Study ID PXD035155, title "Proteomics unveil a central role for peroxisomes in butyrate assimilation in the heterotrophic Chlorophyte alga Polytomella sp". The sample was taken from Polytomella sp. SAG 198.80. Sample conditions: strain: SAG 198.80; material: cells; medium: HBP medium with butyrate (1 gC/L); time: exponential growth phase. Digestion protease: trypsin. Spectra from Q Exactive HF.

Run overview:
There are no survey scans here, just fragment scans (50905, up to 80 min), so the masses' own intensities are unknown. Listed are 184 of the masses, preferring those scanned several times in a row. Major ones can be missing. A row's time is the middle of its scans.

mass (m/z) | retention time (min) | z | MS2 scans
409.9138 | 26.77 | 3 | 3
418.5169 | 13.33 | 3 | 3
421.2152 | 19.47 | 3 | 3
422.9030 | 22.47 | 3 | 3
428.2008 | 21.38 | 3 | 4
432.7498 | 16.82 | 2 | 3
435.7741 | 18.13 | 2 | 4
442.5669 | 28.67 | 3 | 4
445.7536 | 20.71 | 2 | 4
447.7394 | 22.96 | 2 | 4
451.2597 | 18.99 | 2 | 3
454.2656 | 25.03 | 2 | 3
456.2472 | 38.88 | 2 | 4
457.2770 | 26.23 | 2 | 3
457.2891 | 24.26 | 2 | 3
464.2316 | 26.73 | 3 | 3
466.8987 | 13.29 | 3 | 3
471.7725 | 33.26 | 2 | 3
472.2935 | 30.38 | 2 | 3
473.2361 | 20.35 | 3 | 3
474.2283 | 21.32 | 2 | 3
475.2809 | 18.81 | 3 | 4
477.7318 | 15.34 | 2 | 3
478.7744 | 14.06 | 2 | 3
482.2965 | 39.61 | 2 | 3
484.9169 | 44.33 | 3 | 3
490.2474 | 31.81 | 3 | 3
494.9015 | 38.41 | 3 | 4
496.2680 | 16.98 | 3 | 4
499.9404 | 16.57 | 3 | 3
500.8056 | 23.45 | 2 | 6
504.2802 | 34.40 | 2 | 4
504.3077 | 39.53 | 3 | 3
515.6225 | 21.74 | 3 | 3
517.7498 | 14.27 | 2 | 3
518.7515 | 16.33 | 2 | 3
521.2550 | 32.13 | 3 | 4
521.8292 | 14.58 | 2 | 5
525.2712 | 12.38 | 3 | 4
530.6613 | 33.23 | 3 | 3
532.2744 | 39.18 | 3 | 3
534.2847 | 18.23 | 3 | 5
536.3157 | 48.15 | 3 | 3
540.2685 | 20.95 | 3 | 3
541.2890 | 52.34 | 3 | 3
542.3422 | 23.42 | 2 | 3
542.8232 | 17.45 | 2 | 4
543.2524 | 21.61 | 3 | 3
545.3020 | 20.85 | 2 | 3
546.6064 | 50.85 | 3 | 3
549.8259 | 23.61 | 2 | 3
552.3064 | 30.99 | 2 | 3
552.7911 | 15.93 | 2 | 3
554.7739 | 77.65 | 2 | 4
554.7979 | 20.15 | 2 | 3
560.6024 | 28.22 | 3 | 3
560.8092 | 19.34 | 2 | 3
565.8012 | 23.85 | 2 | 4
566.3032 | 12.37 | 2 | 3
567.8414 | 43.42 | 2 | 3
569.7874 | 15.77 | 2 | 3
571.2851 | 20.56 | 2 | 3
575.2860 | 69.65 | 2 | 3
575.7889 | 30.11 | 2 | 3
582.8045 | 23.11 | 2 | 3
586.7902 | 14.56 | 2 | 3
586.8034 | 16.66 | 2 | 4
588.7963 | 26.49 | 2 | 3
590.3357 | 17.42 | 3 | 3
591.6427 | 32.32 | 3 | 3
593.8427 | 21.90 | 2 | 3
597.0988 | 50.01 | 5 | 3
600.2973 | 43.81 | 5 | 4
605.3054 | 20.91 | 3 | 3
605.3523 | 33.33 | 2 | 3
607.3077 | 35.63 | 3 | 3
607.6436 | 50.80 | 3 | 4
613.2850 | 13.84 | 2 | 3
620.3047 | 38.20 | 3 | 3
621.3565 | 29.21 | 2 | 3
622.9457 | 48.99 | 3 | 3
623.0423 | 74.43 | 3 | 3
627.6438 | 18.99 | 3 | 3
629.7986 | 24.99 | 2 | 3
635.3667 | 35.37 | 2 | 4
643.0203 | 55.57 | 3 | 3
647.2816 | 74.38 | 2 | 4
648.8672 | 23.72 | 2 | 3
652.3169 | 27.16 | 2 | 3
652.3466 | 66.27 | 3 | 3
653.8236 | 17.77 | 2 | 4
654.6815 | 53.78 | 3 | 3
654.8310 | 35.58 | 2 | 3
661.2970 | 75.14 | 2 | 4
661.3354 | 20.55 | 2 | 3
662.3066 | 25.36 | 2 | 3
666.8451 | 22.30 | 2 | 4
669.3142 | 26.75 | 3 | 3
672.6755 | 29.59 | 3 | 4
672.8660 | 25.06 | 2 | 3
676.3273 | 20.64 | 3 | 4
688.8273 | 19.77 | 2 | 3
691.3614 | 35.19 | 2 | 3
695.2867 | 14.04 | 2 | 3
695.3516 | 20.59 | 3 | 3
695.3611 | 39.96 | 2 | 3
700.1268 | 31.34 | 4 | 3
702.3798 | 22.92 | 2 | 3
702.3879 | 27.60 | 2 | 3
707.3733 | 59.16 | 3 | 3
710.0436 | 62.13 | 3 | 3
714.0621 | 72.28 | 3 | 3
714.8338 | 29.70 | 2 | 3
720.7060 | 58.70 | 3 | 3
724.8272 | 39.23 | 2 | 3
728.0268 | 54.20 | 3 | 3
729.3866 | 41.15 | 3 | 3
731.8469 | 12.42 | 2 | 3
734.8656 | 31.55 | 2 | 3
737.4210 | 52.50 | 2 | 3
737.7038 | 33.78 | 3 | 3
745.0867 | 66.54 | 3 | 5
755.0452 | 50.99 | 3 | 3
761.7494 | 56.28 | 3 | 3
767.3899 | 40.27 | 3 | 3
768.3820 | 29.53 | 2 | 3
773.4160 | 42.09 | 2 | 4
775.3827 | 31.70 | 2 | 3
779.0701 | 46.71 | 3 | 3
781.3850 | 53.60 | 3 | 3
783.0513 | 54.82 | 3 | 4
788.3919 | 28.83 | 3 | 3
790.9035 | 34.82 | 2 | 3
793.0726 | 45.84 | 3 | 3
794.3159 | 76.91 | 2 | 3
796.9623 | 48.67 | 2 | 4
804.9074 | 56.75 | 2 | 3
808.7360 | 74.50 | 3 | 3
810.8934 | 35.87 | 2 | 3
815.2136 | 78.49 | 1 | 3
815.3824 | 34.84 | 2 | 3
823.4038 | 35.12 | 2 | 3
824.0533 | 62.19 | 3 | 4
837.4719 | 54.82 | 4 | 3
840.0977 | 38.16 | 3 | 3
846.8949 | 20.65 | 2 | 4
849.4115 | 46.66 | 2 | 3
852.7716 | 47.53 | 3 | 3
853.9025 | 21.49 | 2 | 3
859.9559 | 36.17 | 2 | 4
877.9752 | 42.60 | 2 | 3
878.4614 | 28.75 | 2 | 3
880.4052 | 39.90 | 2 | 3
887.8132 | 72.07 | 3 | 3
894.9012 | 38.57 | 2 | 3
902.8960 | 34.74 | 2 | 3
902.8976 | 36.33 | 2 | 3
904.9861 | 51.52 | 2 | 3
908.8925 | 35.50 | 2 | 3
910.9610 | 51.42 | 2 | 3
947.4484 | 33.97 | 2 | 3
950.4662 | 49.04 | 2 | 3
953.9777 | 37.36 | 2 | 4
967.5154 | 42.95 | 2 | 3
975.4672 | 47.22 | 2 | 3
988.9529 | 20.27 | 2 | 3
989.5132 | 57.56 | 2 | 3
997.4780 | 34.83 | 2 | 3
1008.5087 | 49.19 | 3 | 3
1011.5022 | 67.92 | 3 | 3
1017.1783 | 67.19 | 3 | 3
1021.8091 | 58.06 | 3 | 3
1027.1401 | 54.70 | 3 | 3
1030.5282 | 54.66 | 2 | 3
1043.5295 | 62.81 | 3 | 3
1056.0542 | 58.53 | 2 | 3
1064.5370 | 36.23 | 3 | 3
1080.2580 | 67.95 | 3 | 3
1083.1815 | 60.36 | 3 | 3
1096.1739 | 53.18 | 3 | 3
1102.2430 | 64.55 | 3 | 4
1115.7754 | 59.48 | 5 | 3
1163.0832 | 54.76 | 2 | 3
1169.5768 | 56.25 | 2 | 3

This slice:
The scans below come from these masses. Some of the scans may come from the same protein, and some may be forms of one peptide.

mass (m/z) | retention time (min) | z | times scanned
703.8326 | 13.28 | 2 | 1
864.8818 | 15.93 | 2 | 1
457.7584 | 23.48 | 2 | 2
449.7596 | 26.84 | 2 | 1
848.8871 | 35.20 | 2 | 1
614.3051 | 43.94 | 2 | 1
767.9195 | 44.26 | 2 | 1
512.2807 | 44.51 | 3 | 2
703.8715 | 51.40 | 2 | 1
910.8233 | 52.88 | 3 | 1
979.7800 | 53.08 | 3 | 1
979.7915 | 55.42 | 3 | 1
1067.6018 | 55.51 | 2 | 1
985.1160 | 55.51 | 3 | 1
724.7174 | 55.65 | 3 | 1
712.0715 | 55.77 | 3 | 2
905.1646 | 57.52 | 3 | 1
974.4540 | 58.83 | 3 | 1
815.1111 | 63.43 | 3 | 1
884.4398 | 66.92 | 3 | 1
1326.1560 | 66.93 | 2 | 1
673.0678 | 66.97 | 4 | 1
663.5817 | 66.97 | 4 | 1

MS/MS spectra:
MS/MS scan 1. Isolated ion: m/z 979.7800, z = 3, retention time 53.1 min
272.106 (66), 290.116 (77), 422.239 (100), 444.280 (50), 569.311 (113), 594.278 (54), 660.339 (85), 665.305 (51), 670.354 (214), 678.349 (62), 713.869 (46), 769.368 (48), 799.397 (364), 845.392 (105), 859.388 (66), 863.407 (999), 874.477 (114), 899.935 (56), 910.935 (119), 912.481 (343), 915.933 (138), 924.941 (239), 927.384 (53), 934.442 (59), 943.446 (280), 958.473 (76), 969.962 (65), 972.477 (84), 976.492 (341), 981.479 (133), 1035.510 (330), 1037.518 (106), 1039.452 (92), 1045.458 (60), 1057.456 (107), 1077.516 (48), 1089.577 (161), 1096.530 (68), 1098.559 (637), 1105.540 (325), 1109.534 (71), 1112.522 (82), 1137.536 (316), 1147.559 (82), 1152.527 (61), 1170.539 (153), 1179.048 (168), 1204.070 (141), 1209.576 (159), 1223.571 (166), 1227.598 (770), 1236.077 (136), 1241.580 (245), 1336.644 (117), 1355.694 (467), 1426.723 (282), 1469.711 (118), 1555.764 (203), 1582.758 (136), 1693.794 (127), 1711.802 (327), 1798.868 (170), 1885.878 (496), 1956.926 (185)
Identified fragments:
m/z 1227.60: y10
m/z 1098.56: y9
m/z 1885.88: y16
m/z 1355.69: y11
m/z 799.40: y7
m/z 912.48: y8
m/z 1035.51: y18(2+)
m/z 1105.54: y20-CH4SO(2+)
m/z 1137.54: y20(2+)
m/z 1426.72: y12
m/z 943.45: y16(2+)
m/z 670.35: y6
m/z 1555.76: y13
m/z 1956.93: y17
m/z 1798.87: y15
m/z 1209.58: y10-H2O
m/z 569.31: y5
m/z 422.24: y4
m/z 290.12: b3
m/z 272.11: b3-H2O
m/z 969.96: y17-H2O(2+)
m/z 678.35: y11(2+)
m/z 934.44: y16-H2O(2+)
m/z 899.94: y15(2+)
m/z 713.87: y12(2+)
Call: AMSLNM(ox)GM(ox)LASNEEAKEWIETFGFAK (fairly confident)
From: Uncharacterized protein (PPAR00522_LOCUS8147, A0A6U0UXS4, Polytomella parva)

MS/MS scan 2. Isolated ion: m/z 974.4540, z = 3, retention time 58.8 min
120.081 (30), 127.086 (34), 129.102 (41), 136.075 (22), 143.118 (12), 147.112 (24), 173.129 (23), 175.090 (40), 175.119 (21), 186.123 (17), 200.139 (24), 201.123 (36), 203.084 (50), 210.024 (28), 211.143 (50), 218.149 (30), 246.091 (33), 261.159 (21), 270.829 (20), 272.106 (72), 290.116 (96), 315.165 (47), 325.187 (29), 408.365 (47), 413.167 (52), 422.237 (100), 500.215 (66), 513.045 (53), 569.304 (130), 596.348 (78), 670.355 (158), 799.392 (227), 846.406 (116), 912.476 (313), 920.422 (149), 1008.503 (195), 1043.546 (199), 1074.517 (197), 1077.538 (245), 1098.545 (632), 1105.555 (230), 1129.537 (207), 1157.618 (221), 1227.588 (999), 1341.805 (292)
Relative to scan 1, this peptide measures about 15.98 Da lighter. Recurring here: scan 1's b3, y4, y5, y6, y7, y8, y9 and y10. Moved by the same mass, divided by the ion's charge: that scan's y20(2+) to 1129.54.
Identified fragments:
m/z 1227.59: y10
m/z 1098.55: y9
m/z 912.48: y8
m/z 799.39: y7
m/z 1129.54: y20(2+)
m/z 670.36: y6
m/z 569.30: y5
m/z 422.24: y4
m/z 290.12: b3
m/z 272.11: b3-H2O
m/z 500.22: b5-NH3
m/z 203.08: b2
m/z 315.17: internal SLN
m/z 129.10: y1-H2O
m/z 175.09: a2
m/z 201.12: y2-NH3
m/z 120.08: Imm-F
m/z 218.15: y2
m/z 200.14: y2-H2O
m/z 147.11: y1
Call: AMSLNM(ox)GMLASNEEAKEWIETFGFAK (leaning) / AMSLNMGM(ox)LASNEEAKEWIETFGFAK (doubtful)
The fragments leave the site open.
From: Uncharacterized protein (PPAR00522_LOCUS8147, A0A6U0UXS4, Polytomella parva)

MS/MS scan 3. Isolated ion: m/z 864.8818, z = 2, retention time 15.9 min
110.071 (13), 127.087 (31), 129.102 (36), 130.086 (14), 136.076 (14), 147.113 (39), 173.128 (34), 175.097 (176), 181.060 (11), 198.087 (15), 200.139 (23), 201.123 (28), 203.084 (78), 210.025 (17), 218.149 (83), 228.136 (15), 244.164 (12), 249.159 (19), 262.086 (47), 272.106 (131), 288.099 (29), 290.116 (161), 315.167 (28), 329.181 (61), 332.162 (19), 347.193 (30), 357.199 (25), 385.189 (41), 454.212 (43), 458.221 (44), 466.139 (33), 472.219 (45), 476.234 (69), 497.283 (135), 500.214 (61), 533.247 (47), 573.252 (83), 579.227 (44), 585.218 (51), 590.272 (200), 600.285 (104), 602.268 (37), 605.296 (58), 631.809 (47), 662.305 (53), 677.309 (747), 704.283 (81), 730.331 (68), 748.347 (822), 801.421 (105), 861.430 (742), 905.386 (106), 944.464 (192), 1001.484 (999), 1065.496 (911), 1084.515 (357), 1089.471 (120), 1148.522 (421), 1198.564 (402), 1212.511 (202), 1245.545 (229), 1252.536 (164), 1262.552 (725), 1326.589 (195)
Against scan 1, this peptide measures about 1208.57 Da lighter. Shared peaks include that scan's b3. Shifted by that mass, divided by the ion's charge: that scan's y12 to 218.15 (y2 here), y13 to 347.19 (y3 here), y16 to 677.31 (y6 here), y17 to 748.35 (y7 here), y20(2+) to 533.25 (y10(2+) here).
Identified fragments:
m/z 1001.48: y10-CH4SO
m/z 1065.50: y10
m/z 748.35: y7
m/z 677.31: y6
m/z 861.43: y8
m/z 1148.52: y11-CH4SO
m/z 1212.51: y11
m/z 590.27: y5
m/z 944.46: y9-CH4SO
m/z 290.12: b3
m/z 272.11: b3-H2O
m/z 573.25: y5-NH3
m/z 218.15: y2
m/z 203.08: b2
m/z 476.23: y4
m/z 730.33: y7-H2O
m/z 500.21: b5-NH3
m/z 329.18: y3-H2O
m/z 533.25: y10(2+)
m/z 262.09: internal NM(ox)
m/z 458.22: y4-H2O
m/z 385.19: b4-H2O
m/z 147.11: y1
m/z 129.10: y1-H2O
m/z 466.14: internal NM(ox)GM(ox)
m/z 347.19: y3
m/z 201.12: y2-NH3
m/z 315.17: internal SLN
m/z 200.14: y2-H2O
m/z 332.16: internal MSL
m/z 228.14: internal LN
m/z 130.09: y1-NH3
Call: AMSLNM(ox)GM(ox)LASNEEAK (confident)
From: Uncharacterized protein (PPAR00522_LOCUS8147, A0A6U0UXS4, Polytomella parva)

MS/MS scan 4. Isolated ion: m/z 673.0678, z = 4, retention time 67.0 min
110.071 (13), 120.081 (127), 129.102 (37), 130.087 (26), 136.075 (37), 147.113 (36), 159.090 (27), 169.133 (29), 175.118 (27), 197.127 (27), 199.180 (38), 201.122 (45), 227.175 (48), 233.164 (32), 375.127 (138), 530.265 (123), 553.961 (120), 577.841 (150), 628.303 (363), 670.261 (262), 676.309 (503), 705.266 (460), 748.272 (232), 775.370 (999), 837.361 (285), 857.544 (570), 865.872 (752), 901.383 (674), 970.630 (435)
Identified fragments:
m/z 775.37: b8
m/z 865.87: y15(2+)
m/z 901.38: y16(2+)
m/z 628.30: b7
m/z 837.36: y14(2+)
m/z 120.08: Imm-F
m/z 201.12: internal SL
m/z 129.10: y1-H2O
m/z 147.11: y1
m/z 169.13: a2
m/z 197.13: b2
m/z 130.09: y1-NH3
Call: VPVM(ox)GGAFIAGFFASAC(cam)SLPFDFVK and a calcium ion in place of two protons (+37.947 Da), position not fixed by the fragments (tentative)
From: Uncharacterized protein (PPAR00522_LOCUS8147, A0A6U0UXS4, Polytomella parva), if the peptide is right

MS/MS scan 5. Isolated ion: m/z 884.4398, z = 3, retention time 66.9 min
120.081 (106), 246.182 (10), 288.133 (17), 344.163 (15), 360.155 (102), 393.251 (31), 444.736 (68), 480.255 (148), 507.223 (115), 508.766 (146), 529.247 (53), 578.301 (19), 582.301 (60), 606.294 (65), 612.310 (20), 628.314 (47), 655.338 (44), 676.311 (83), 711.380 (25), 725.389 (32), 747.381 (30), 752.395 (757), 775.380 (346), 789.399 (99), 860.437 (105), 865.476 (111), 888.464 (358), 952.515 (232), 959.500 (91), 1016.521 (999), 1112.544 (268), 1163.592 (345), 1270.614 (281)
Identified fragments:
m/z 1016.52: b11
m/z 752.40: y6
m/z 888.46: b9
m/z 775.38: b8
m/z 1163.59: b12
m/z 1270.61: y11
m/z 1112.54: y9
m/z 952.52: y8
m/z 507.22: internal PFDF
m/z 865.48: y7
m/z 120.08: Imm-F
m/z 360.16: internal PFD
m/z 959.50: b10
m/z 606.29: internal PFDFV
m/z 529.25: internal PVM(ox)GGA
m/z 628.31: b7
m/z 655.34: y5
m/z 393.25: y3
m/z 747.38: a8
m/z 711.38: b8-CH4SO
m/z 344.16: internal PVM(ox)
m/z 246.18: y2
Call: VPVM(ox)GGAFIAGFFASAC(cam)SLPFDFVK (leaning) / PVVM(ox)GGAFIAGFFASAC(cam)SLPFDFVK (doubtful)
These differ by one swap of neighbours.
From: Uncharacterized protein (PPAR00522_LOCUS8147, A0A6U0UXS4, Polytomella parva), if the peptide is right

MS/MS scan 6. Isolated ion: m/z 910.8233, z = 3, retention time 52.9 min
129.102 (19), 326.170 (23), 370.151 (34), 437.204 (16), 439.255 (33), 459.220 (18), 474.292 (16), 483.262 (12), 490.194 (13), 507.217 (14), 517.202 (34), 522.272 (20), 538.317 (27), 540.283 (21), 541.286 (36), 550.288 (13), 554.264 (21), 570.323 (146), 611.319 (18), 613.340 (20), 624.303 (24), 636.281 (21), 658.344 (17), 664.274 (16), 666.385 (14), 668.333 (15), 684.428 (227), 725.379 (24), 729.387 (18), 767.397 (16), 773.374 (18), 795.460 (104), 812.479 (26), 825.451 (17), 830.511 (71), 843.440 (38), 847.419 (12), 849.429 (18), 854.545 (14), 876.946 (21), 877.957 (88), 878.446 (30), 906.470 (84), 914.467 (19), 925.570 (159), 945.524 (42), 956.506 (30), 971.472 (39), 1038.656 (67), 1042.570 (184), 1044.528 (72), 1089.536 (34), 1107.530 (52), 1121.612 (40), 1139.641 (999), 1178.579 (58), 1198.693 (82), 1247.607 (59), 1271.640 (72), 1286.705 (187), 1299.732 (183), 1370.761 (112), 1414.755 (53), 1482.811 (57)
Identified fragments:
m/z 684.43: y6
m/z 1299.73: y11
m/z 925.57: y8
m/z 1370.76: y12
m/z 795.46: y7-NH3
m/z 1198.69: y10
m/z 1038.66: y9
m/z 1247.61: b13
m/z 843.44: b9
m/z 439.26: internal PIDL
m/z 956.51: b10
m/z 812.48: y7
m/z 624.30: b13(2+)
m/z 326.17: internal PID
m/z 522.27: b11(2+)
m/z 129.10: y1-H2O
m/z 459.22: internal PFVN(deam)
m/z 729.39: b7
m/z 474.29: y4
Call: AAKPFVN(deam)GGLSGM(ox)LATC(cam)IIQPIDLVK (fairly confident)
From: Uncharacterized protein (PPAR00522_LOCUS8147, A0A6U0UXS4, Polytomella parva)

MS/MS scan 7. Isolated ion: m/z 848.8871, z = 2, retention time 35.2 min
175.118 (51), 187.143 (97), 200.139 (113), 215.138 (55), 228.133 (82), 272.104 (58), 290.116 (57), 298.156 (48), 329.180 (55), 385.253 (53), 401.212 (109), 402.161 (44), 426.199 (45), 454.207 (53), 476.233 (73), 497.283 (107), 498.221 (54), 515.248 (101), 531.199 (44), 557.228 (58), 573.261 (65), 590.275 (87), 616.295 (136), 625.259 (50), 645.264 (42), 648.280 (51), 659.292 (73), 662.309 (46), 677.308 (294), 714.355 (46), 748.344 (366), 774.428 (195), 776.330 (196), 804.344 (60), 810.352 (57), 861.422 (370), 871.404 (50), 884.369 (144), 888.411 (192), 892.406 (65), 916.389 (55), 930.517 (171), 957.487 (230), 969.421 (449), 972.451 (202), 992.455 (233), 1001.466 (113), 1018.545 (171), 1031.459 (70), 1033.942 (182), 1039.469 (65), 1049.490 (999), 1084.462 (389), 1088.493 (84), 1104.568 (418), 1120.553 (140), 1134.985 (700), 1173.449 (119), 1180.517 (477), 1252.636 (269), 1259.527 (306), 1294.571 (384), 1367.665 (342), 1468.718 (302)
Compared with scan 3, the neutral mass is about 31.99 Da lighter. Shared peaks include that scan's b3, y4, y5, y6, y7 and y8. Moved by the same mass: that scan's y11 to 1180.52.
Identified fragments:
m/z 1049.49: y10
m/z 1180.52: y11
m/z 1294.57: y12
m/z 861.42: y8
m/z 748.34: y7
m/z 677.31: y6
m/z 992.46: y9
m/z 200.14: y2-H2O
m/z 590.28: y5
m/z 659.29: y6-H2O
m/z 476.23: y4
m/z 272.10: b3-H2O
m/z 290.12: b3
m/z 329.18: y3-H2O
m/z 648.28: b6
m/z 402.16: internal ASNE
Call: AMSLNMGMLASNEEAK (confident)
From: Uncharacterized protein (PPAR00522_LOCUS8147, A0A6U0UXS4, Polytomella parva)

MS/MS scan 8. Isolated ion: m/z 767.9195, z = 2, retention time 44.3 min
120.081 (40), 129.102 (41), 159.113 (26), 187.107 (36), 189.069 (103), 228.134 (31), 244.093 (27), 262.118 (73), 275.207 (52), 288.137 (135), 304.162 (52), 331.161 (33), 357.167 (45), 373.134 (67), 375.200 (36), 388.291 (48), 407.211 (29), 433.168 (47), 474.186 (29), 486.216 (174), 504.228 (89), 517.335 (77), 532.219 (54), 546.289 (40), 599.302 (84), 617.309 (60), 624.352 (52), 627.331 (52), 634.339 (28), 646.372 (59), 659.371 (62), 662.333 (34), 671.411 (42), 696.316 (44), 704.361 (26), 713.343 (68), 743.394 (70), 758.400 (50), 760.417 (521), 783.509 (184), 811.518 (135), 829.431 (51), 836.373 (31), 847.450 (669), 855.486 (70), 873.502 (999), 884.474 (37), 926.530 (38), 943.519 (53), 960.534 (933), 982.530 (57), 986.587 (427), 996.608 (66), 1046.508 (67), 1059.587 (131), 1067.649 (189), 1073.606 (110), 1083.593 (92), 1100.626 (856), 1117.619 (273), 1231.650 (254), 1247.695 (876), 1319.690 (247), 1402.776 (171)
Identified fragments:
m/z 873.50: y7
m/z 1247.70: y10
m/z 1100.63: y9
m/z 760.42: y6
m/z 986.59: y8
m/z 486.22: internal INEE
m/z 288.14: b3
m/z 189.07: b2
m/z 1083.59: y9-NH3
m/z 517.34: y4
m/z 262.12: internal FN
m/z 743.39: y6-NH3
m/z 855.49: y7-H2O
m/z 373.13: internal NEE
m/z 646.37: y5
m/z 532.22: b5-NH3
m/z 275.21: y2
m/z 624.35: y10(2+)
m/z 388.29: y3
m/z 129.10: y1-H2O
m/z 120.08: Imm-F
m/z 375.20: internal FNI
m/z 662.33: b6
m/z 228.13: internal NI
m/z 634.34: a6
m/z 244.09: internal NE
Call: MGVFNIINEELKK (confident)
From: Uncharacterized protein (PPAR00522_LOCUS8147, A0A6U0UXS4, Polytomella parva)

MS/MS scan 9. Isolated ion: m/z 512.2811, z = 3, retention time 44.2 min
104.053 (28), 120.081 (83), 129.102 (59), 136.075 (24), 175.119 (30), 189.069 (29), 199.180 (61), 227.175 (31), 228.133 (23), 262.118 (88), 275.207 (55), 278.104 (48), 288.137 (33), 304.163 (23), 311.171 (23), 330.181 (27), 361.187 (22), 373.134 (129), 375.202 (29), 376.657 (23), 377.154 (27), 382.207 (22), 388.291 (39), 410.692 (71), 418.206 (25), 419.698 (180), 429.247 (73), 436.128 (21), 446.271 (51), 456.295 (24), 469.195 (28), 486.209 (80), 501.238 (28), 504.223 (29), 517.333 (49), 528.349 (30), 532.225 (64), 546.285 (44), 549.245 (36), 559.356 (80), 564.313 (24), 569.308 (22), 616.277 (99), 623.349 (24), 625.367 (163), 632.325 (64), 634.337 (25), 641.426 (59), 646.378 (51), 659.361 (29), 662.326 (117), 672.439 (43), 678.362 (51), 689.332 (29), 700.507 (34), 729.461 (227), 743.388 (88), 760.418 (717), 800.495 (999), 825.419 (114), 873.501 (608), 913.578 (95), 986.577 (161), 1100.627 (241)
Same neutral mass as scan 8, in a different charge state and at about the same time. Recurring here: scan 8's y2, y3, y4, y5, y6, y7, y8 and y9.
Identified fragments:
m/z 760.42: y6
m/z 873.50: y7
m/z 1100.63: y9
m/z 986.58: y8
m/z 373.13: internal NEE
m/z 662.33: b6
m/z 262.12: internal FN
m/z 743.39: y6-NH3
m/z 120.08: Imm-F
m/z 532.23: b5-NH3
m/z 199.18: internal II-CO
m/z 129.10: y1-H2O
m/z 275.21: y2
m/z 646.38: y5
m/z 517.33: y4
m/z 388.29: y3
m/z 549.25: b5
m/z 288.14: b3
m/z 227.18: internal II
m/z 189.07: b2
m/z 375.20: internal FNI
m/z 104.05: Imm-M
m/z 634.34: a6
m/z 418.21: internal GVFN
m/z 228.13: internal NI
m/z 304.16: internal GVF
m/z 361.19: internal VFN
Call: MGVFNIINEELKK (confident)
From: Uncharacterized protein (PPAR00522_LOCUS8147, A0A6U0UXS4, Polytomella parva)

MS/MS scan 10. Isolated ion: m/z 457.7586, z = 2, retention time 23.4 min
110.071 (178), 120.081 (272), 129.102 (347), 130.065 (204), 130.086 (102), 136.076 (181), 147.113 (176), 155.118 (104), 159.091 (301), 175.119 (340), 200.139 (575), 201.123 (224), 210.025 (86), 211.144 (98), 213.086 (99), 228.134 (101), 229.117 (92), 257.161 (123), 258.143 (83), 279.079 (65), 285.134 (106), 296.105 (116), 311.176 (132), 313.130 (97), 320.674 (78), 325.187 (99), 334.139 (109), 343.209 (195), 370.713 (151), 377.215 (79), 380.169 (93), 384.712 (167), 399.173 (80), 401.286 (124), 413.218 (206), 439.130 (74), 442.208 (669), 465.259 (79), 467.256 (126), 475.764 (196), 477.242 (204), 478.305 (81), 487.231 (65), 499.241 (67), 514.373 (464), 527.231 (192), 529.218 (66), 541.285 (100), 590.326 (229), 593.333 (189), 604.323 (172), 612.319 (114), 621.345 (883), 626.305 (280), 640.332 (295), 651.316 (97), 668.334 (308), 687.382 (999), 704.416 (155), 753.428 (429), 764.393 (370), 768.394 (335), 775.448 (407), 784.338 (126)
Identified fragments:
m/z 687.38: y5
m/z 200.14: a2
m/z 129.10: y1-H2O
m/z 159.09: Imm-W
m/z 590.33: y4
m/z 413.22: internal PLW(ox)
m/z 477.24: y3
m/z 147.11: y1
m/z 257.16: y2-H2O
m/z 130.09: y1-NH3
m/z 228.13: b2
m/z 325.19: b3
m/z 258.14: y2-NH3
Call: NLPLW(ox)QK (tentative)
From: Uncharacterized protein (PPAR00522_LOCUS8147, A0A6U0UXS4, Polytomella parva), if the peptide is right

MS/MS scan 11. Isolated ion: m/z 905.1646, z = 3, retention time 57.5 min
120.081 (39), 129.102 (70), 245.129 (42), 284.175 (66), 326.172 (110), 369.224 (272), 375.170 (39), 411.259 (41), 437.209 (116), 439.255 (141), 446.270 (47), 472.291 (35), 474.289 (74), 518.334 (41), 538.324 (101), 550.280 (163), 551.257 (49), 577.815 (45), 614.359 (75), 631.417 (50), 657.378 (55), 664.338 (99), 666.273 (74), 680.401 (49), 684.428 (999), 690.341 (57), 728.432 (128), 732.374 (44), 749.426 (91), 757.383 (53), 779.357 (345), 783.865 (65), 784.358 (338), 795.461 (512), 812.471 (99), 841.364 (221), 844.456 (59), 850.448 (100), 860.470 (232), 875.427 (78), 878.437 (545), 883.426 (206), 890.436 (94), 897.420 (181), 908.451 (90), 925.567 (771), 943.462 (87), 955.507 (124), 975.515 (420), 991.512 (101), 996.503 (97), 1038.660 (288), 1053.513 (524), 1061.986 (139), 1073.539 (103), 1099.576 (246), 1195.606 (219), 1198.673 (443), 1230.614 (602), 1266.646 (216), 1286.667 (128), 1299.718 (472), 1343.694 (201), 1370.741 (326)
Against scan 6, this peptide measures about 16.98 Da lighter. The peaks in common include scan 6's y4, y6, y7, y8, y9, y10, y11 and y12. Shifted by that mass: scan 6's b13 to 1230.61.
Identified fragments:
m/z 684.43: y6
m/z 925.57: y8
m/z 1230.61: b13
m/z 795.46: y7-NH3
m/z 1299.72: y11
m/z 1198.67: y10
m/z 1370.74: y12
m/z 1038.66: y9
m/z 1099.58: b12
m/z 1343.69: b14
m/z 812.47: y7
m/z 614.36: b6
m/z 474.29: y4
m/z 129.10: y1-H2O
m/z 120.08: Imm-F
m/z 472.29: internal KPFV
Call: AAKPFVNGGLSGMLATC(cam)IIQPIDLVK (fairly confident)
From: Uncharacterized protein (PPAR00522_LOCUS8147, A0A6U0UXS4, Polytomella parva)

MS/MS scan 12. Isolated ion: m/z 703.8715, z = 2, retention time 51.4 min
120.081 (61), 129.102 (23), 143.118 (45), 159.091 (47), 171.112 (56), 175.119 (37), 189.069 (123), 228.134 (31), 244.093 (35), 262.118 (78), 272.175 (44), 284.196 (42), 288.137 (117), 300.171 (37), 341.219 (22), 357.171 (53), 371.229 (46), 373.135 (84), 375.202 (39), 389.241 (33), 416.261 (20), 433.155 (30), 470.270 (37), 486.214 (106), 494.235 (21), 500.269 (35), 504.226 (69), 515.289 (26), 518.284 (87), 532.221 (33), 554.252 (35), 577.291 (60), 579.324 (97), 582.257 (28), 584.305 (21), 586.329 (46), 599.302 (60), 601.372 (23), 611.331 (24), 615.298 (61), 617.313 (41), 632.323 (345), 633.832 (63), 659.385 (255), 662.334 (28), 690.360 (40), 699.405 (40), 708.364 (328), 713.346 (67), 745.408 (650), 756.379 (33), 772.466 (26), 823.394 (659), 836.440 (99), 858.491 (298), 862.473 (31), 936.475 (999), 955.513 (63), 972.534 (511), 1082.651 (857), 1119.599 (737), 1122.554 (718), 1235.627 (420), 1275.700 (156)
Against scan 9, the neutral mass is about 128.09 Da lighter. Shared peaks include that scan's b2, b3 and b6. Moved by the same mass: that scan's y4 to 389.24 (y3 here), y5 to 518.28 (y4 here), y6 to 632.32 (y5 here), y7 to 745.41 (y6 here), y8 to 858.49 (y7 here).
Identified fragments:
m/z 1119.60: y9
m/z 745.41: y6
m/z 972.53: y8
m/z 632.32: y5
m/z 858.49: y7
m/z 1275.70: y11
m/z 189.07: b2
m/z 288.14: b3
m/z 518.28: y4
m/z 373.14: internal NEE
m/z 955.51: y8-NH3
m/z 615.30: y5-NH3
m/z 120.08: Imm-F
m/z 371.23: y3-H2O
m/z 375.20: internal FNI
m/z 500.27: y4-H2O
m/z 532.22: b5-NH3
m/z 389.24: y3
m/z 662.33: b6
m/z 129.10: y1-H2O
m/z 341.22: internal NII
Call: MGVFNIINEELK (confident)
From: Uncharacterized protein (PPAR00522_LOCUS8147, A0A6U0UXS4, Polytomella parva)

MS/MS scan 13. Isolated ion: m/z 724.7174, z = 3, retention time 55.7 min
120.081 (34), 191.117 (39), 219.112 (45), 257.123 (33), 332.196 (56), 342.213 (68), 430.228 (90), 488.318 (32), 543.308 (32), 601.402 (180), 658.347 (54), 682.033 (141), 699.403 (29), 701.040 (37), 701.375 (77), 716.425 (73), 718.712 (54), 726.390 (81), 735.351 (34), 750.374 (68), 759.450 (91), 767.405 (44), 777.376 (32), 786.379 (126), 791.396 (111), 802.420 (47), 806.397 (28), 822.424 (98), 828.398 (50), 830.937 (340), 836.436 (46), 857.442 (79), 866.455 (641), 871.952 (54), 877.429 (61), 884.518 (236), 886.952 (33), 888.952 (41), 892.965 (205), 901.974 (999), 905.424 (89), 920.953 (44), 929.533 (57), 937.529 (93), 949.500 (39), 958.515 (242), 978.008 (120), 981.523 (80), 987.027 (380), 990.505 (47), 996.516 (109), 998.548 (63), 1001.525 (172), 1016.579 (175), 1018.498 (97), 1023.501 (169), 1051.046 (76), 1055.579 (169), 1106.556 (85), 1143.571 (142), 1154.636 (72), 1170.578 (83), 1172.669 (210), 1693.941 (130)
Identified fragments: nothing assigned
Call: unassigned

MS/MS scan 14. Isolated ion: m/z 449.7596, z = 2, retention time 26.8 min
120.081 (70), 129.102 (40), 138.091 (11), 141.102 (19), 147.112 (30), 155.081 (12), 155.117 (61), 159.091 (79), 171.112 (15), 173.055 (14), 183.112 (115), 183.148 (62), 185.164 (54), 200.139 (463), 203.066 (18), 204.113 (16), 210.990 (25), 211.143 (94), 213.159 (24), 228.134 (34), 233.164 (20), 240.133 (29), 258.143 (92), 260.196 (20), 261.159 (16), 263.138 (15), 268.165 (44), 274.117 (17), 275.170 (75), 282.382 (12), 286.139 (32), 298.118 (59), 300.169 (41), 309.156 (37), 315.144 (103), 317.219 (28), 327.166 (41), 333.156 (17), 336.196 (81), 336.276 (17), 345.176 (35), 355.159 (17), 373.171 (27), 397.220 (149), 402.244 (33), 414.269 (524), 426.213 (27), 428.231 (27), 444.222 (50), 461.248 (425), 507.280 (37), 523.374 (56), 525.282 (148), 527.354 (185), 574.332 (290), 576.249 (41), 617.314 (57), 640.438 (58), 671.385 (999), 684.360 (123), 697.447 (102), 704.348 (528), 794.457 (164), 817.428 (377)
Identified fragments:
m/z 671.39: y5
m/z 200.14: a2
m/z 461.25: y3
m/z 574.33: y4
m/z 397.22: internal PLW
m/z 525.28: internal PLWQ
m/z 315.14: internal WQ
m/z 211.14: internal LP
m/z 258.14: y2-NH3
m/z 336.20: y5(2+)
m/z 159.09: Imm-W
m/z 275.17: y2
m/z 183.15: internal LP-CO
m/z 444.22: y3-NH3
m/z 300.17: internal LW
m/z 129.10: y1-H2O
m/z 228.13: b2
m/z 147.11: y1
m/z 428.23: internal LWQ
Call: NLPLWQK (confident)
From: Uncharacterized protein (PPAR00522_LOCUS8147, A0A6U0UXS4, Polytomella parva)

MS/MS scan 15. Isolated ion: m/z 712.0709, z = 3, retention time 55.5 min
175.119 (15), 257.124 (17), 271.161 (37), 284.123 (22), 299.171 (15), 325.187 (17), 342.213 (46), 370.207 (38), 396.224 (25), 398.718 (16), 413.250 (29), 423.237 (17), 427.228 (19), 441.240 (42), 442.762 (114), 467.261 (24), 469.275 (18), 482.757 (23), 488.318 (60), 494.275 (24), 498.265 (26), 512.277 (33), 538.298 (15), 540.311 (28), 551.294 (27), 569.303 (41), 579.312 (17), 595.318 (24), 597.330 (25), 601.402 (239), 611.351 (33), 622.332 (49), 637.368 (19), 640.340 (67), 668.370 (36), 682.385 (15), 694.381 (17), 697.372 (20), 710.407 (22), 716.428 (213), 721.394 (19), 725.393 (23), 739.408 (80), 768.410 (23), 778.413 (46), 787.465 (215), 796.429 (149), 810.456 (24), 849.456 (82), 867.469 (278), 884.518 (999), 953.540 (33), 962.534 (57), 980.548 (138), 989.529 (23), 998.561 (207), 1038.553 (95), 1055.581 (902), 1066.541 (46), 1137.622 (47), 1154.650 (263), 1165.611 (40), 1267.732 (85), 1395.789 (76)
Identified fragments:
m/z 884.52: y8
m/z 1055.58: y10
m/z 867.47: b12
m/z 1154.65: y11
m/z 601.40: y5
m/z 787.47: y7
m/z 716.43: y6
m/z 998.56: y9
m/z 796.43: b11
m/z 980.55: b13
m/z 442.76: y8(2+)
m/z 1038.55: y10-NH3
m/z 1267.73: y12
m/z 849.46: b12-H2O
m/z 739.41: b10
m/z 1395.79: y14
m/z 640.34: b9
m/z 488.32: y4
m/z 962.53: b13-H2O
m/z 622.33: b9-H2O
m/z 1137.62: y11-NH3
m/z 342.21: a5
m/z 778.41: b11-H2O
m/z 441.24: b6
m/z 569.30: b8
m/z 370.21: b5
m/z 512.28: b7
m/z 413.25: a6
m/z 551.29: b8-H2O
m/z 494.28: b7-H2O
m/z 284.12: internal PAD
m/z 721.39: b10-H2O
m/z 423.24: b6-H2O
m/z 257.12: b4
m/z 299.17: internal GAGL
m/z 175.12: y1
Call: AGAGLAAGAVGALVGNPADLSLIR (confident)
From: Uncharacterized protein (PPAR00522_LOCUS8147, A0A6U0UXS4, Polytomella parva)

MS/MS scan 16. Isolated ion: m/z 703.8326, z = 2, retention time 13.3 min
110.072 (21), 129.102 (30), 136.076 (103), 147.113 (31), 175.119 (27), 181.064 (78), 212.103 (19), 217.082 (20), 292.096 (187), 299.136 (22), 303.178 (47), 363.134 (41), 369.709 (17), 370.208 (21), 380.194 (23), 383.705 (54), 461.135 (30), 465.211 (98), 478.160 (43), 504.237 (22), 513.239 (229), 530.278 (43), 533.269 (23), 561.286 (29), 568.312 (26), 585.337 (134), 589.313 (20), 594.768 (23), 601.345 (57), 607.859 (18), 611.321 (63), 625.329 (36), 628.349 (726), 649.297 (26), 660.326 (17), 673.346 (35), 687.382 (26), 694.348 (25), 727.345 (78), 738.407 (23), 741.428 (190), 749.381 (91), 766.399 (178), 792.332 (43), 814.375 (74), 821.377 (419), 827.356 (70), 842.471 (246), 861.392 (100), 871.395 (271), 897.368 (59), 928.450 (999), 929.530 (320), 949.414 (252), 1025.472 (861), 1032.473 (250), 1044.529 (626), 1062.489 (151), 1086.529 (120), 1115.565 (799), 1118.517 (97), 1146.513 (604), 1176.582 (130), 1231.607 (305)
Identified fragments:
m/z 1115.57: y10
m/z 628.35: y5
m/z 1044.53: y9
m/z 842.47: y7
m/z 741.43: y6
m/z 292.10: b2
m/z 611.32: y5-NH3
m/z 303.18: y2
m/z 478.16: b4
m/z 363.13: b3
m/z 461.14: b4-NH3
m/z 175.12: y1
Call: M(diox)QADSTLPVEQR (fairly confident)
From: Uncharacterized protein (PPAR00522_LOCUS8147, A0A6U0UXS4, Polytomella parva)

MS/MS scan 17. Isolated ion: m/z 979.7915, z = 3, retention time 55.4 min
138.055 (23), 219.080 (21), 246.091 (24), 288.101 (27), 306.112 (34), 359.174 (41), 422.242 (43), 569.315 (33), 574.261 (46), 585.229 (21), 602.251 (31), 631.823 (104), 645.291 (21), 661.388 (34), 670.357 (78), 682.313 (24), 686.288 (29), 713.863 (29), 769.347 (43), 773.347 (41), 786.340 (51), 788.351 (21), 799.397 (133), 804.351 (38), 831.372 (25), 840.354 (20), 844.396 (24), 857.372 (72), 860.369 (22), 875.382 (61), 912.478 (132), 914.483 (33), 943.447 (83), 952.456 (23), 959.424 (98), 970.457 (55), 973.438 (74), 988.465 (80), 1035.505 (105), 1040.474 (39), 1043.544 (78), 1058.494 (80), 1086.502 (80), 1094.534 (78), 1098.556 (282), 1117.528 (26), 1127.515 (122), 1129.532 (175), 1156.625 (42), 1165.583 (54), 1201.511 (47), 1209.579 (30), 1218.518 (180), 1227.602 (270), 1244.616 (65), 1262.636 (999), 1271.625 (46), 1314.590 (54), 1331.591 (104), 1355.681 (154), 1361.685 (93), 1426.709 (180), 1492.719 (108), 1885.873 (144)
The same precursor as scan 1, but 2 min later. A modification may sit on another residue here, which would move the fragments between the two sites. The peaks in common include that scan's y9, y10, y11, y12, y12(2+), y16, y16(2+) and y18(2+).
Identified fragments:
m/z 1098.56: y9
m/z 1227.60: y10
m/z 1426.71: y12
m/z 1129.53: y20(2+)
m/z 1355.68: y11
m/z 1885.87: y16
m/z 799.40: y7
m/z 912.48: y8
m/z 1035.51: y18(2+)
m/z 943.45: y16(2+)
m/z 670.36: y6
m/z 970.46: y17-NH3(2+)
m/z 422.24: y4
m/z 306.11: b3
m/z 569.32: y5
m/z 1209.58: y10-H2O
m/z 713.86: y12(2+)
m/z 288.10: b3-H2O
m/z 219.08: b2
Call: AM(ox)SLNM(ox)GMLASNEEAKEWIETFGFAK (fairly confident) / AM(ox)SLNMGM(ox)LASNEEAKEWIETFGFAK (doubtful)
The fragments leave the site open.
From: Uncharacterized protein (PPAR00522_LOCUS8147, A0A6U0UXS4, Polytomella parva)

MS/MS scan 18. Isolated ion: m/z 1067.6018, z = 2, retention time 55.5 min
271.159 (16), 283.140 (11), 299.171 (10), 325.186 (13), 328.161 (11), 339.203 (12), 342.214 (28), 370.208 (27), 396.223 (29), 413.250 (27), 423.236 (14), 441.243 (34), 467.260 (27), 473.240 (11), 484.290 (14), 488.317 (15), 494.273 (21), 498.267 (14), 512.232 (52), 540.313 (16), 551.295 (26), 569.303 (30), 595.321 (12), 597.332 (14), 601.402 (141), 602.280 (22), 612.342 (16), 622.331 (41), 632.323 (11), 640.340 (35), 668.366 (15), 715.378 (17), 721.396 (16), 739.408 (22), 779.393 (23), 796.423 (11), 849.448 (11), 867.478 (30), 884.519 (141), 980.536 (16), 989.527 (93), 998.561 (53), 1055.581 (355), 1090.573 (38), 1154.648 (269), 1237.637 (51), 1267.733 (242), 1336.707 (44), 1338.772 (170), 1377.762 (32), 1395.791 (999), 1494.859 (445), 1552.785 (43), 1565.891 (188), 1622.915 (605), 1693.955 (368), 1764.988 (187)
Same neutral mass as scan 15, in a different charge state and at about the same time. The peaks in common include that scan's y4, y5, y8, y9, y10, y11, y12 and y14.
Identified fragments:
m/z 1395.79: y14
m/z 1622.92: y17
m/z 1494.86: y15
m/z 1693.96: y18
m/z 1055.58: y10
m/z 1154.65: y11
m/z 1267.73: y12
m/z 1565.89: y16
m/z 1764.99: y19
m/z 1338.77: y13
m/z 601.40: y5
m/z 884.52: y8
m/z 998.56: y9
m/z 622.33: b9-H2O
m/z 640.34: b9
m/z 441.24: b6
m/z 569.30: b8
m/z 342.21: a5
m/z 413.25: a6
m/z 370.21: b5
m/z 551.30: b8-H2O
m/z 739.41: b10
m/z 494.27: b7-H2O
m/z 612.34: a9
m/z 721.40: b10-H2O
m/z 488.32: y4
m/z 423.24: b6-H2O
m/z 849.45: b12-H2O
m/z 283.14: internal NPA
m/z 796.42: b11
m/z 299.17: internal GAGL
Call: AGAGLAAGAVGALVGNPADLSLIR (confident)
From: Uncharacterized protein (PPAR00522_LOCUS8147, A0A6U0UXS4, Polytomella parva)

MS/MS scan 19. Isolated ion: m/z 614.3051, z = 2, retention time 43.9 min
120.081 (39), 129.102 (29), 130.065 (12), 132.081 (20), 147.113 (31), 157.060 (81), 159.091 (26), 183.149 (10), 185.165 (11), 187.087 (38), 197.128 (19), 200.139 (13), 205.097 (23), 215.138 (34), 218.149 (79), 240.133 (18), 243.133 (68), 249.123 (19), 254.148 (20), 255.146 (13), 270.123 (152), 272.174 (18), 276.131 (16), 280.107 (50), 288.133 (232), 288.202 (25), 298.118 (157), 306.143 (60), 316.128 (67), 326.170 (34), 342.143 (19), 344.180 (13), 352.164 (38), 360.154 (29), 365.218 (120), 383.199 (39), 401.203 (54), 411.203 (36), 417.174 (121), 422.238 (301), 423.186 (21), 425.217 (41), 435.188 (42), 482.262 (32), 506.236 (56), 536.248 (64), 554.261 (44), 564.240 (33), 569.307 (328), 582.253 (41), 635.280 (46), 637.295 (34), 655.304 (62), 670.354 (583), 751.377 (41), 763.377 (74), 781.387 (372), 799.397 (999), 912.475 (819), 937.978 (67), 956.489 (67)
Against scan 1, the neutral mass is about 1709.72 Da lighter. Recurring here: scan 1's y4, y5, y6, y7 and y8.
Identified fragments:
m/z 799.40: y7
m/z 912.48: y8
m/z 670.35: y6
m/z 781.39: y7-H2O
m/z 569.31: y5
m/z 422.24: y4
m/z 288.13: a2
m/z 298.12: b2-H2O
m/z 365.22: y3
m/z 218.15: y2
m/z 243.13: internal IE
m/z 316.13: b2
m/z 306.14: internal TFG
m/z 435.19: internal ETFG
m/z 120.08: Imm-F
m/z 352.16: internal FGF
m/z 411.20: b3-H2O
m/z 215.14: internal IE-CO
m/z 326.17: internal IET-H2O
m/z 147.11: y1
m/z 129.10: y1-H2O
m/z 159.09: Imm-W
m/z 205.10: internal FG
m/z 249.12: internal TF
m/z 276.13: internal GFA
m/z 200.14: y2-H2O
m/z 344.18: internal IET
Call: EWIETFGFAK (confident)
From: Uncharacterized protein (PPAR00522_LOCUS8147, A0A6U0UXS4, Polytomella parva)

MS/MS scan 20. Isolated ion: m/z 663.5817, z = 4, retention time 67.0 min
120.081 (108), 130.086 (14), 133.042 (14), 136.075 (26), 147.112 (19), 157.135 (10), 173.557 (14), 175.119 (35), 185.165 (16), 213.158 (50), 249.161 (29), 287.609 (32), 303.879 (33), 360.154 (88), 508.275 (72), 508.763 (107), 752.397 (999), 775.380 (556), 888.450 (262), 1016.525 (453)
Identified fragments:
m/z 752.40: y6
m/z 775.38: b8
m/z 1016.53: b11
m/z 888.45: b9
m/z 120.08: Imm-F
m/z 360.15: internal PFD
m/z 508.28: y4
m/z 147.11: y1
m/z 133.04: Imm-C(cam)
m/z 130.09: y1-NH3
Call: VPVM(ox)GGAFIAGFFASAC(cam)SLPFDFVK (fairly confident)
From: Uncharacterized protein (PPAR00522_LOCUS8147, A0A6U0UXS4, Polytomella parva)

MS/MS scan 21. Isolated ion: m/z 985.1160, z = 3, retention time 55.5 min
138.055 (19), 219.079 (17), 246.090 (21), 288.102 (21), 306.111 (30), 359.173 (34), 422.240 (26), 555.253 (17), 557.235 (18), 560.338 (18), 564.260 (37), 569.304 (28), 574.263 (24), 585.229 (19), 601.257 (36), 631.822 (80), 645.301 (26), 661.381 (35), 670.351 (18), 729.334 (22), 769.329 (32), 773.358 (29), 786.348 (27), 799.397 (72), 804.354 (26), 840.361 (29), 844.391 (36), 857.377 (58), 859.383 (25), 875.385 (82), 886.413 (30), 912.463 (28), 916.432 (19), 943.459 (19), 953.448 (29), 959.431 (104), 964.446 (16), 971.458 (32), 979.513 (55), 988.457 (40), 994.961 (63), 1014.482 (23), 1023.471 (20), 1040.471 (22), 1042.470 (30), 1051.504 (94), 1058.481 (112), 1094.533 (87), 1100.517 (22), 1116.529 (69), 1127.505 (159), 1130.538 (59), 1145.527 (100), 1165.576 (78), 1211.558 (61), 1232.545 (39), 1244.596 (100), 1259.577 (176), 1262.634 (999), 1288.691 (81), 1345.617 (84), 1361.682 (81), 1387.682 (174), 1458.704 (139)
Against scan 17, this peptide measures about 15.97 Da heavier. The peaks in common include scan 17's b2, b3, y4, y5, y6, y7 and y8.
Identified fragments:
m/z 1259.58: y10
m/z 1387.68: y11
m/z 1458.70: y12
m/z 959.43: y16(2+)
m/z 1145.53: y20(2+)
m/z 1051.50: y18(2+)
m/z 799.40: y7
m/z 994.96: y17(2+)
m/z 1130.54: y9
m/z 359.17: internal LNM
m/z 306.11: b3
m/z 912.46: y8
m/z 569.30: y5
m/z 422.24: y4
m/z 288.10: b3-H2O
m/z 670.35: y6
m/z 219.08: b2
Call: AM(ox)SLNMGMLASNEEAKEW(diox)IETFGFAK (fairly confident)
From: Uncharacterized protein (PPAR00522_LOCUS8147, A0A6U0UXS4, Polytomella parva)

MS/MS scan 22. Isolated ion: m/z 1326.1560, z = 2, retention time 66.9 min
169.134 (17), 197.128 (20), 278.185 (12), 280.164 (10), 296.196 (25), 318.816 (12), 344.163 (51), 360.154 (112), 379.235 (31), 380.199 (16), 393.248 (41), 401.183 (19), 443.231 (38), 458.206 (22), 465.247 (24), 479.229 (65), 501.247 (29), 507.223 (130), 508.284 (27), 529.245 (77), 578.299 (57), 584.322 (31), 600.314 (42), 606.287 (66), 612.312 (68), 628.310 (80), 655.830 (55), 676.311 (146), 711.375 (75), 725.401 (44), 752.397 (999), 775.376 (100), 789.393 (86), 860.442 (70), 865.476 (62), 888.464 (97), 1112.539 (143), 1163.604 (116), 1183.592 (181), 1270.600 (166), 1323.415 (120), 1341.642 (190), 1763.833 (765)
The same neutral mass as scan 20, at another charge and at about the same time. Shared peaks include scan 20's b8, b9, y4 and y6.
Identified fragments:
m/z 752.40: y6
m/z 1763.83: y16
m/z 1341.64: y12
m/z 1183.59: y10
m/z 1270.60: y11
m/z 1112.54: y9
m/z 507.22: internal PFDF
m/z 1163.60: b12
m/z 360.15: internal PFD
m/z 775.38: b8
m/z 888.46: b9
m/z 628.31: b7
m/z 529.25: internal PVM(ox)GGA
m/z 711.38: b8-CH4SO
m/z 606.29: internal PFDFV
m/z 865.48: y7
m/z 344.16: internal PVM(ox)
m/z 600.31: a7
m/z 393.25: y3
m/z 443.23: b4
m/z 379.24: b4-CH4SO
m/z 508.28: y4
m/z 296.20: b3
m/z 458.21: internal C(cam)SLP
m/z 197.13: b2
m/z 401.18: internal PVM(ox)G
m/z 169.13: a2
m/z 278.19: b3-H2O
Call: VPVM(ox)GGAFIAGFFASAC(cam)SLPFDFVK (confident)
From: Uncharacterized protein (PPAR00522_LOCUS8147, A0A6U0UXS4, Polytomella parva)

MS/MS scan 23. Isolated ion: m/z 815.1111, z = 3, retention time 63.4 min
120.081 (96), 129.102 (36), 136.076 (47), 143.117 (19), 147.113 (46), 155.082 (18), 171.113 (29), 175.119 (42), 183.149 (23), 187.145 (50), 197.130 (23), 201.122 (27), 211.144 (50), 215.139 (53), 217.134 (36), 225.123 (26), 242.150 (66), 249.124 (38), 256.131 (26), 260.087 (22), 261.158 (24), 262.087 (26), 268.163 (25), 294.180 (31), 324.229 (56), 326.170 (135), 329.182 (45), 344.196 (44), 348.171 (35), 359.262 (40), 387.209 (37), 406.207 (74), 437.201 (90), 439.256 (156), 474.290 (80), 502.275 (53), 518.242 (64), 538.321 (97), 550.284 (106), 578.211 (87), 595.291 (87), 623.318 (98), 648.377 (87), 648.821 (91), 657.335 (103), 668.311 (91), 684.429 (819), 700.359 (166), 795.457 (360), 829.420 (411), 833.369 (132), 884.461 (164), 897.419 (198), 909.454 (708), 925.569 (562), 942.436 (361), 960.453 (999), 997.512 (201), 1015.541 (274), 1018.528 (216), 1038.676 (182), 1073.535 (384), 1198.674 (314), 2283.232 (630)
Relative to scan 11, this peptide measures about 270.16 Da lighter. Recurring here: that scan's y4, y6, y8 and y10. Moved by the same mass: that scan's b6 to 344.20 (b3 here), b12 to 829.42 (b9 here), b13 to 960.45 (b10 here), b14 to 1073.54 (b11 here).
Identified fragments:
m/z 960.45: b10
m/z 684.43: y6
m/z 925.57: y8
m/z 829.42: b9
m/z 1073.54: b11
m/z 942.44: b10-H2O
m/z 795.46: y7-NH3
m/z 1198.67: y10
m/z 439.26: internal PIDL
m/z 326.17: internal PID
m/z 538.32: internal PIDLV
m/z 120.08: Imm-F
m/z 474.29: y4
m/z 242.15: internal IQ
m/z 211.14: internal PI
m/z 147.11: y1
m/z 344.20: b3
m/z 359.26: y3
m/z 129.10: y1-H2O
m/z 217.13: a2
m/z 171.11: internal GL
m/z 201.12: internal LS
m/z 262.09: internal TC(cam)
m/z 183.15: internal PI-CO
m/z 143.12: internal GL-CO
Call: PFVNGGLSGMLATC(cam)IIQPIDLVK (confident)
From: Uncharacterized protein (PPAR00522_LOCUS8147, A0A6U0UXS4, Polytomella parva)

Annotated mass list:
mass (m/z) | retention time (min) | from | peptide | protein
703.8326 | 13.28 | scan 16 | M(diox)QADSTLPVEQR | Uncharacterized protein (A0A6U0UXS4)
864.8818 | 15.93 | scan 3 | AMSLNM(ox)GM(ox)LASNEEAK | Uncharacterized protein (A0A6U0UXS4)
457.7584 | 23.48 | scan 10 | NLPLW(ox)QK (uncertain) | Uncharacterized protein (A0A6U0UXS4), if the peptide is right
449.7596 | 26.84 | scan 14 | NLPLWQK | Uncharacterized protein (A0A6U0UXS4)
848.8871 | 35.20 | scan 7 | AMSLNMGMLASNEEAK | Uncharacterized protein (A0A6U0UXS4)
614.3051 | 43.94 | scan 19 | EWIETFGFAK | Uncharacterized protein (A0A6U0UXS4)
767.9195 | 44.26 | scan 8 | MGVFNIINEELKK | Uncharacterized protein (A0A6U0UXS4)
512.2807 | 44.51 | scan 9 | MGVFNIINEELKK | Uncharacterized protein (A0A6U0UXS4)
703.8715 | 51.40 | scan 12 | MGVFNIINEELK | Uncharacterized protein (A0A6U0UXS4)
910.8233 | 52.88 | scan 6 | AAKPFVN(deam)GGLSGM(ox)LATC(cam)IIQPIDLVK | Uncharacterized protein (A0A6U0UXS4)
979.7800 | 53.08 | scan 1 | AMSLNM(ox)GM(ox)LASNEEAKEWIETFGFAK | Uncharacterized protein (A0A6U0UXS4)
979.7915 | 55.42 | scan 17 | AM(ox)SLNM(ox)GMLASNEEAKEWIETFGFAK (site uncertain) | Uncharacterized protein (A0A6U0UXS4)
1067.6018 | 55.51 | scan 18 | AGAGLAAGAVGALVGNPADLSLIR | Uncharacterized protein (A0A6U0UXS4)
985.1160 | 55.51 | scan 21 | AM(ox)SLNMGMLASNEEAKEW(diox)IETFGFAK | Uncharacterized protein (A0A6U0UXS4)
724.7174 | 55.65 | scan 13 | unknown | -
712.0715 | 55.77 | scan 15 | AGAGLAAGAVGALVGNPADLSLIR | Uncharacterized protein (A0A6U0UXS4)
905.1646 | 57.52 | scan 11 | AAKPFVNGGLSGMLATC(cam)IIQPIDLVK | Uncharacterized protein (A0A6U0UXS4)
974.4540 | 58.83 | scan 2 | AMSLNM(ox)GMLASNEEAKEWIETFGFAK (site uncertain) | Uncharacterized protein (A0A6U0UXS4)
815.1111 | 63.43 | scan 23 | PFVNGGLSGMLATC(cam)IIQPIDLVK | Uncharacterized protein (A0A6U0UXS4)
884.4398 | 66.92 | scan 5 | VPVM(ox)GGAFIAGFFASAC(cam)SLPFDFVK (uncertain) | Uncharacterized protein (A0A6U0UXS4), if the peptide is right
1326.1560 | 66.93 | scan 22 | VPVM(ox)GGAFIAGFFASAC(cam)SLPFDFVK | Uncharacterized protein (A0A6U0UXS4)
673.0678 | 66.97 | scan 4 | VPVM(ox)GGAFIAGFFASAC(cam)SLPFDFVK plus a calcium ion in place of two protons (+37.947 Da), site not determined (only a guess) | Uncharacterized protein (A0A6U0UXS4), if the peptide is right
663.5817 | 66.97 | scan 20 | VPVM(ox)GGAFIAGFFASAC(cam)SLPFDFVK | Uncharacterized protein (A0A6U0UXS4)

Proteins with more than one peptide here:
- Scans 1, 2, 3, 6, 7, 8, 9, 11, 12, 14, 15, 16, 17, 18, 19, 20, 21, 22 and 23: 11 peptides of Uncharacterized protein (PPAR00522_LOCUS8147, A0A6U0UXS4, Polytomella parva). These scans cover residues 13-38, 84-96, 102-144, 177-202 and 206-230 of its 299 residues. Scans 4, 5 and 10 may belong here too.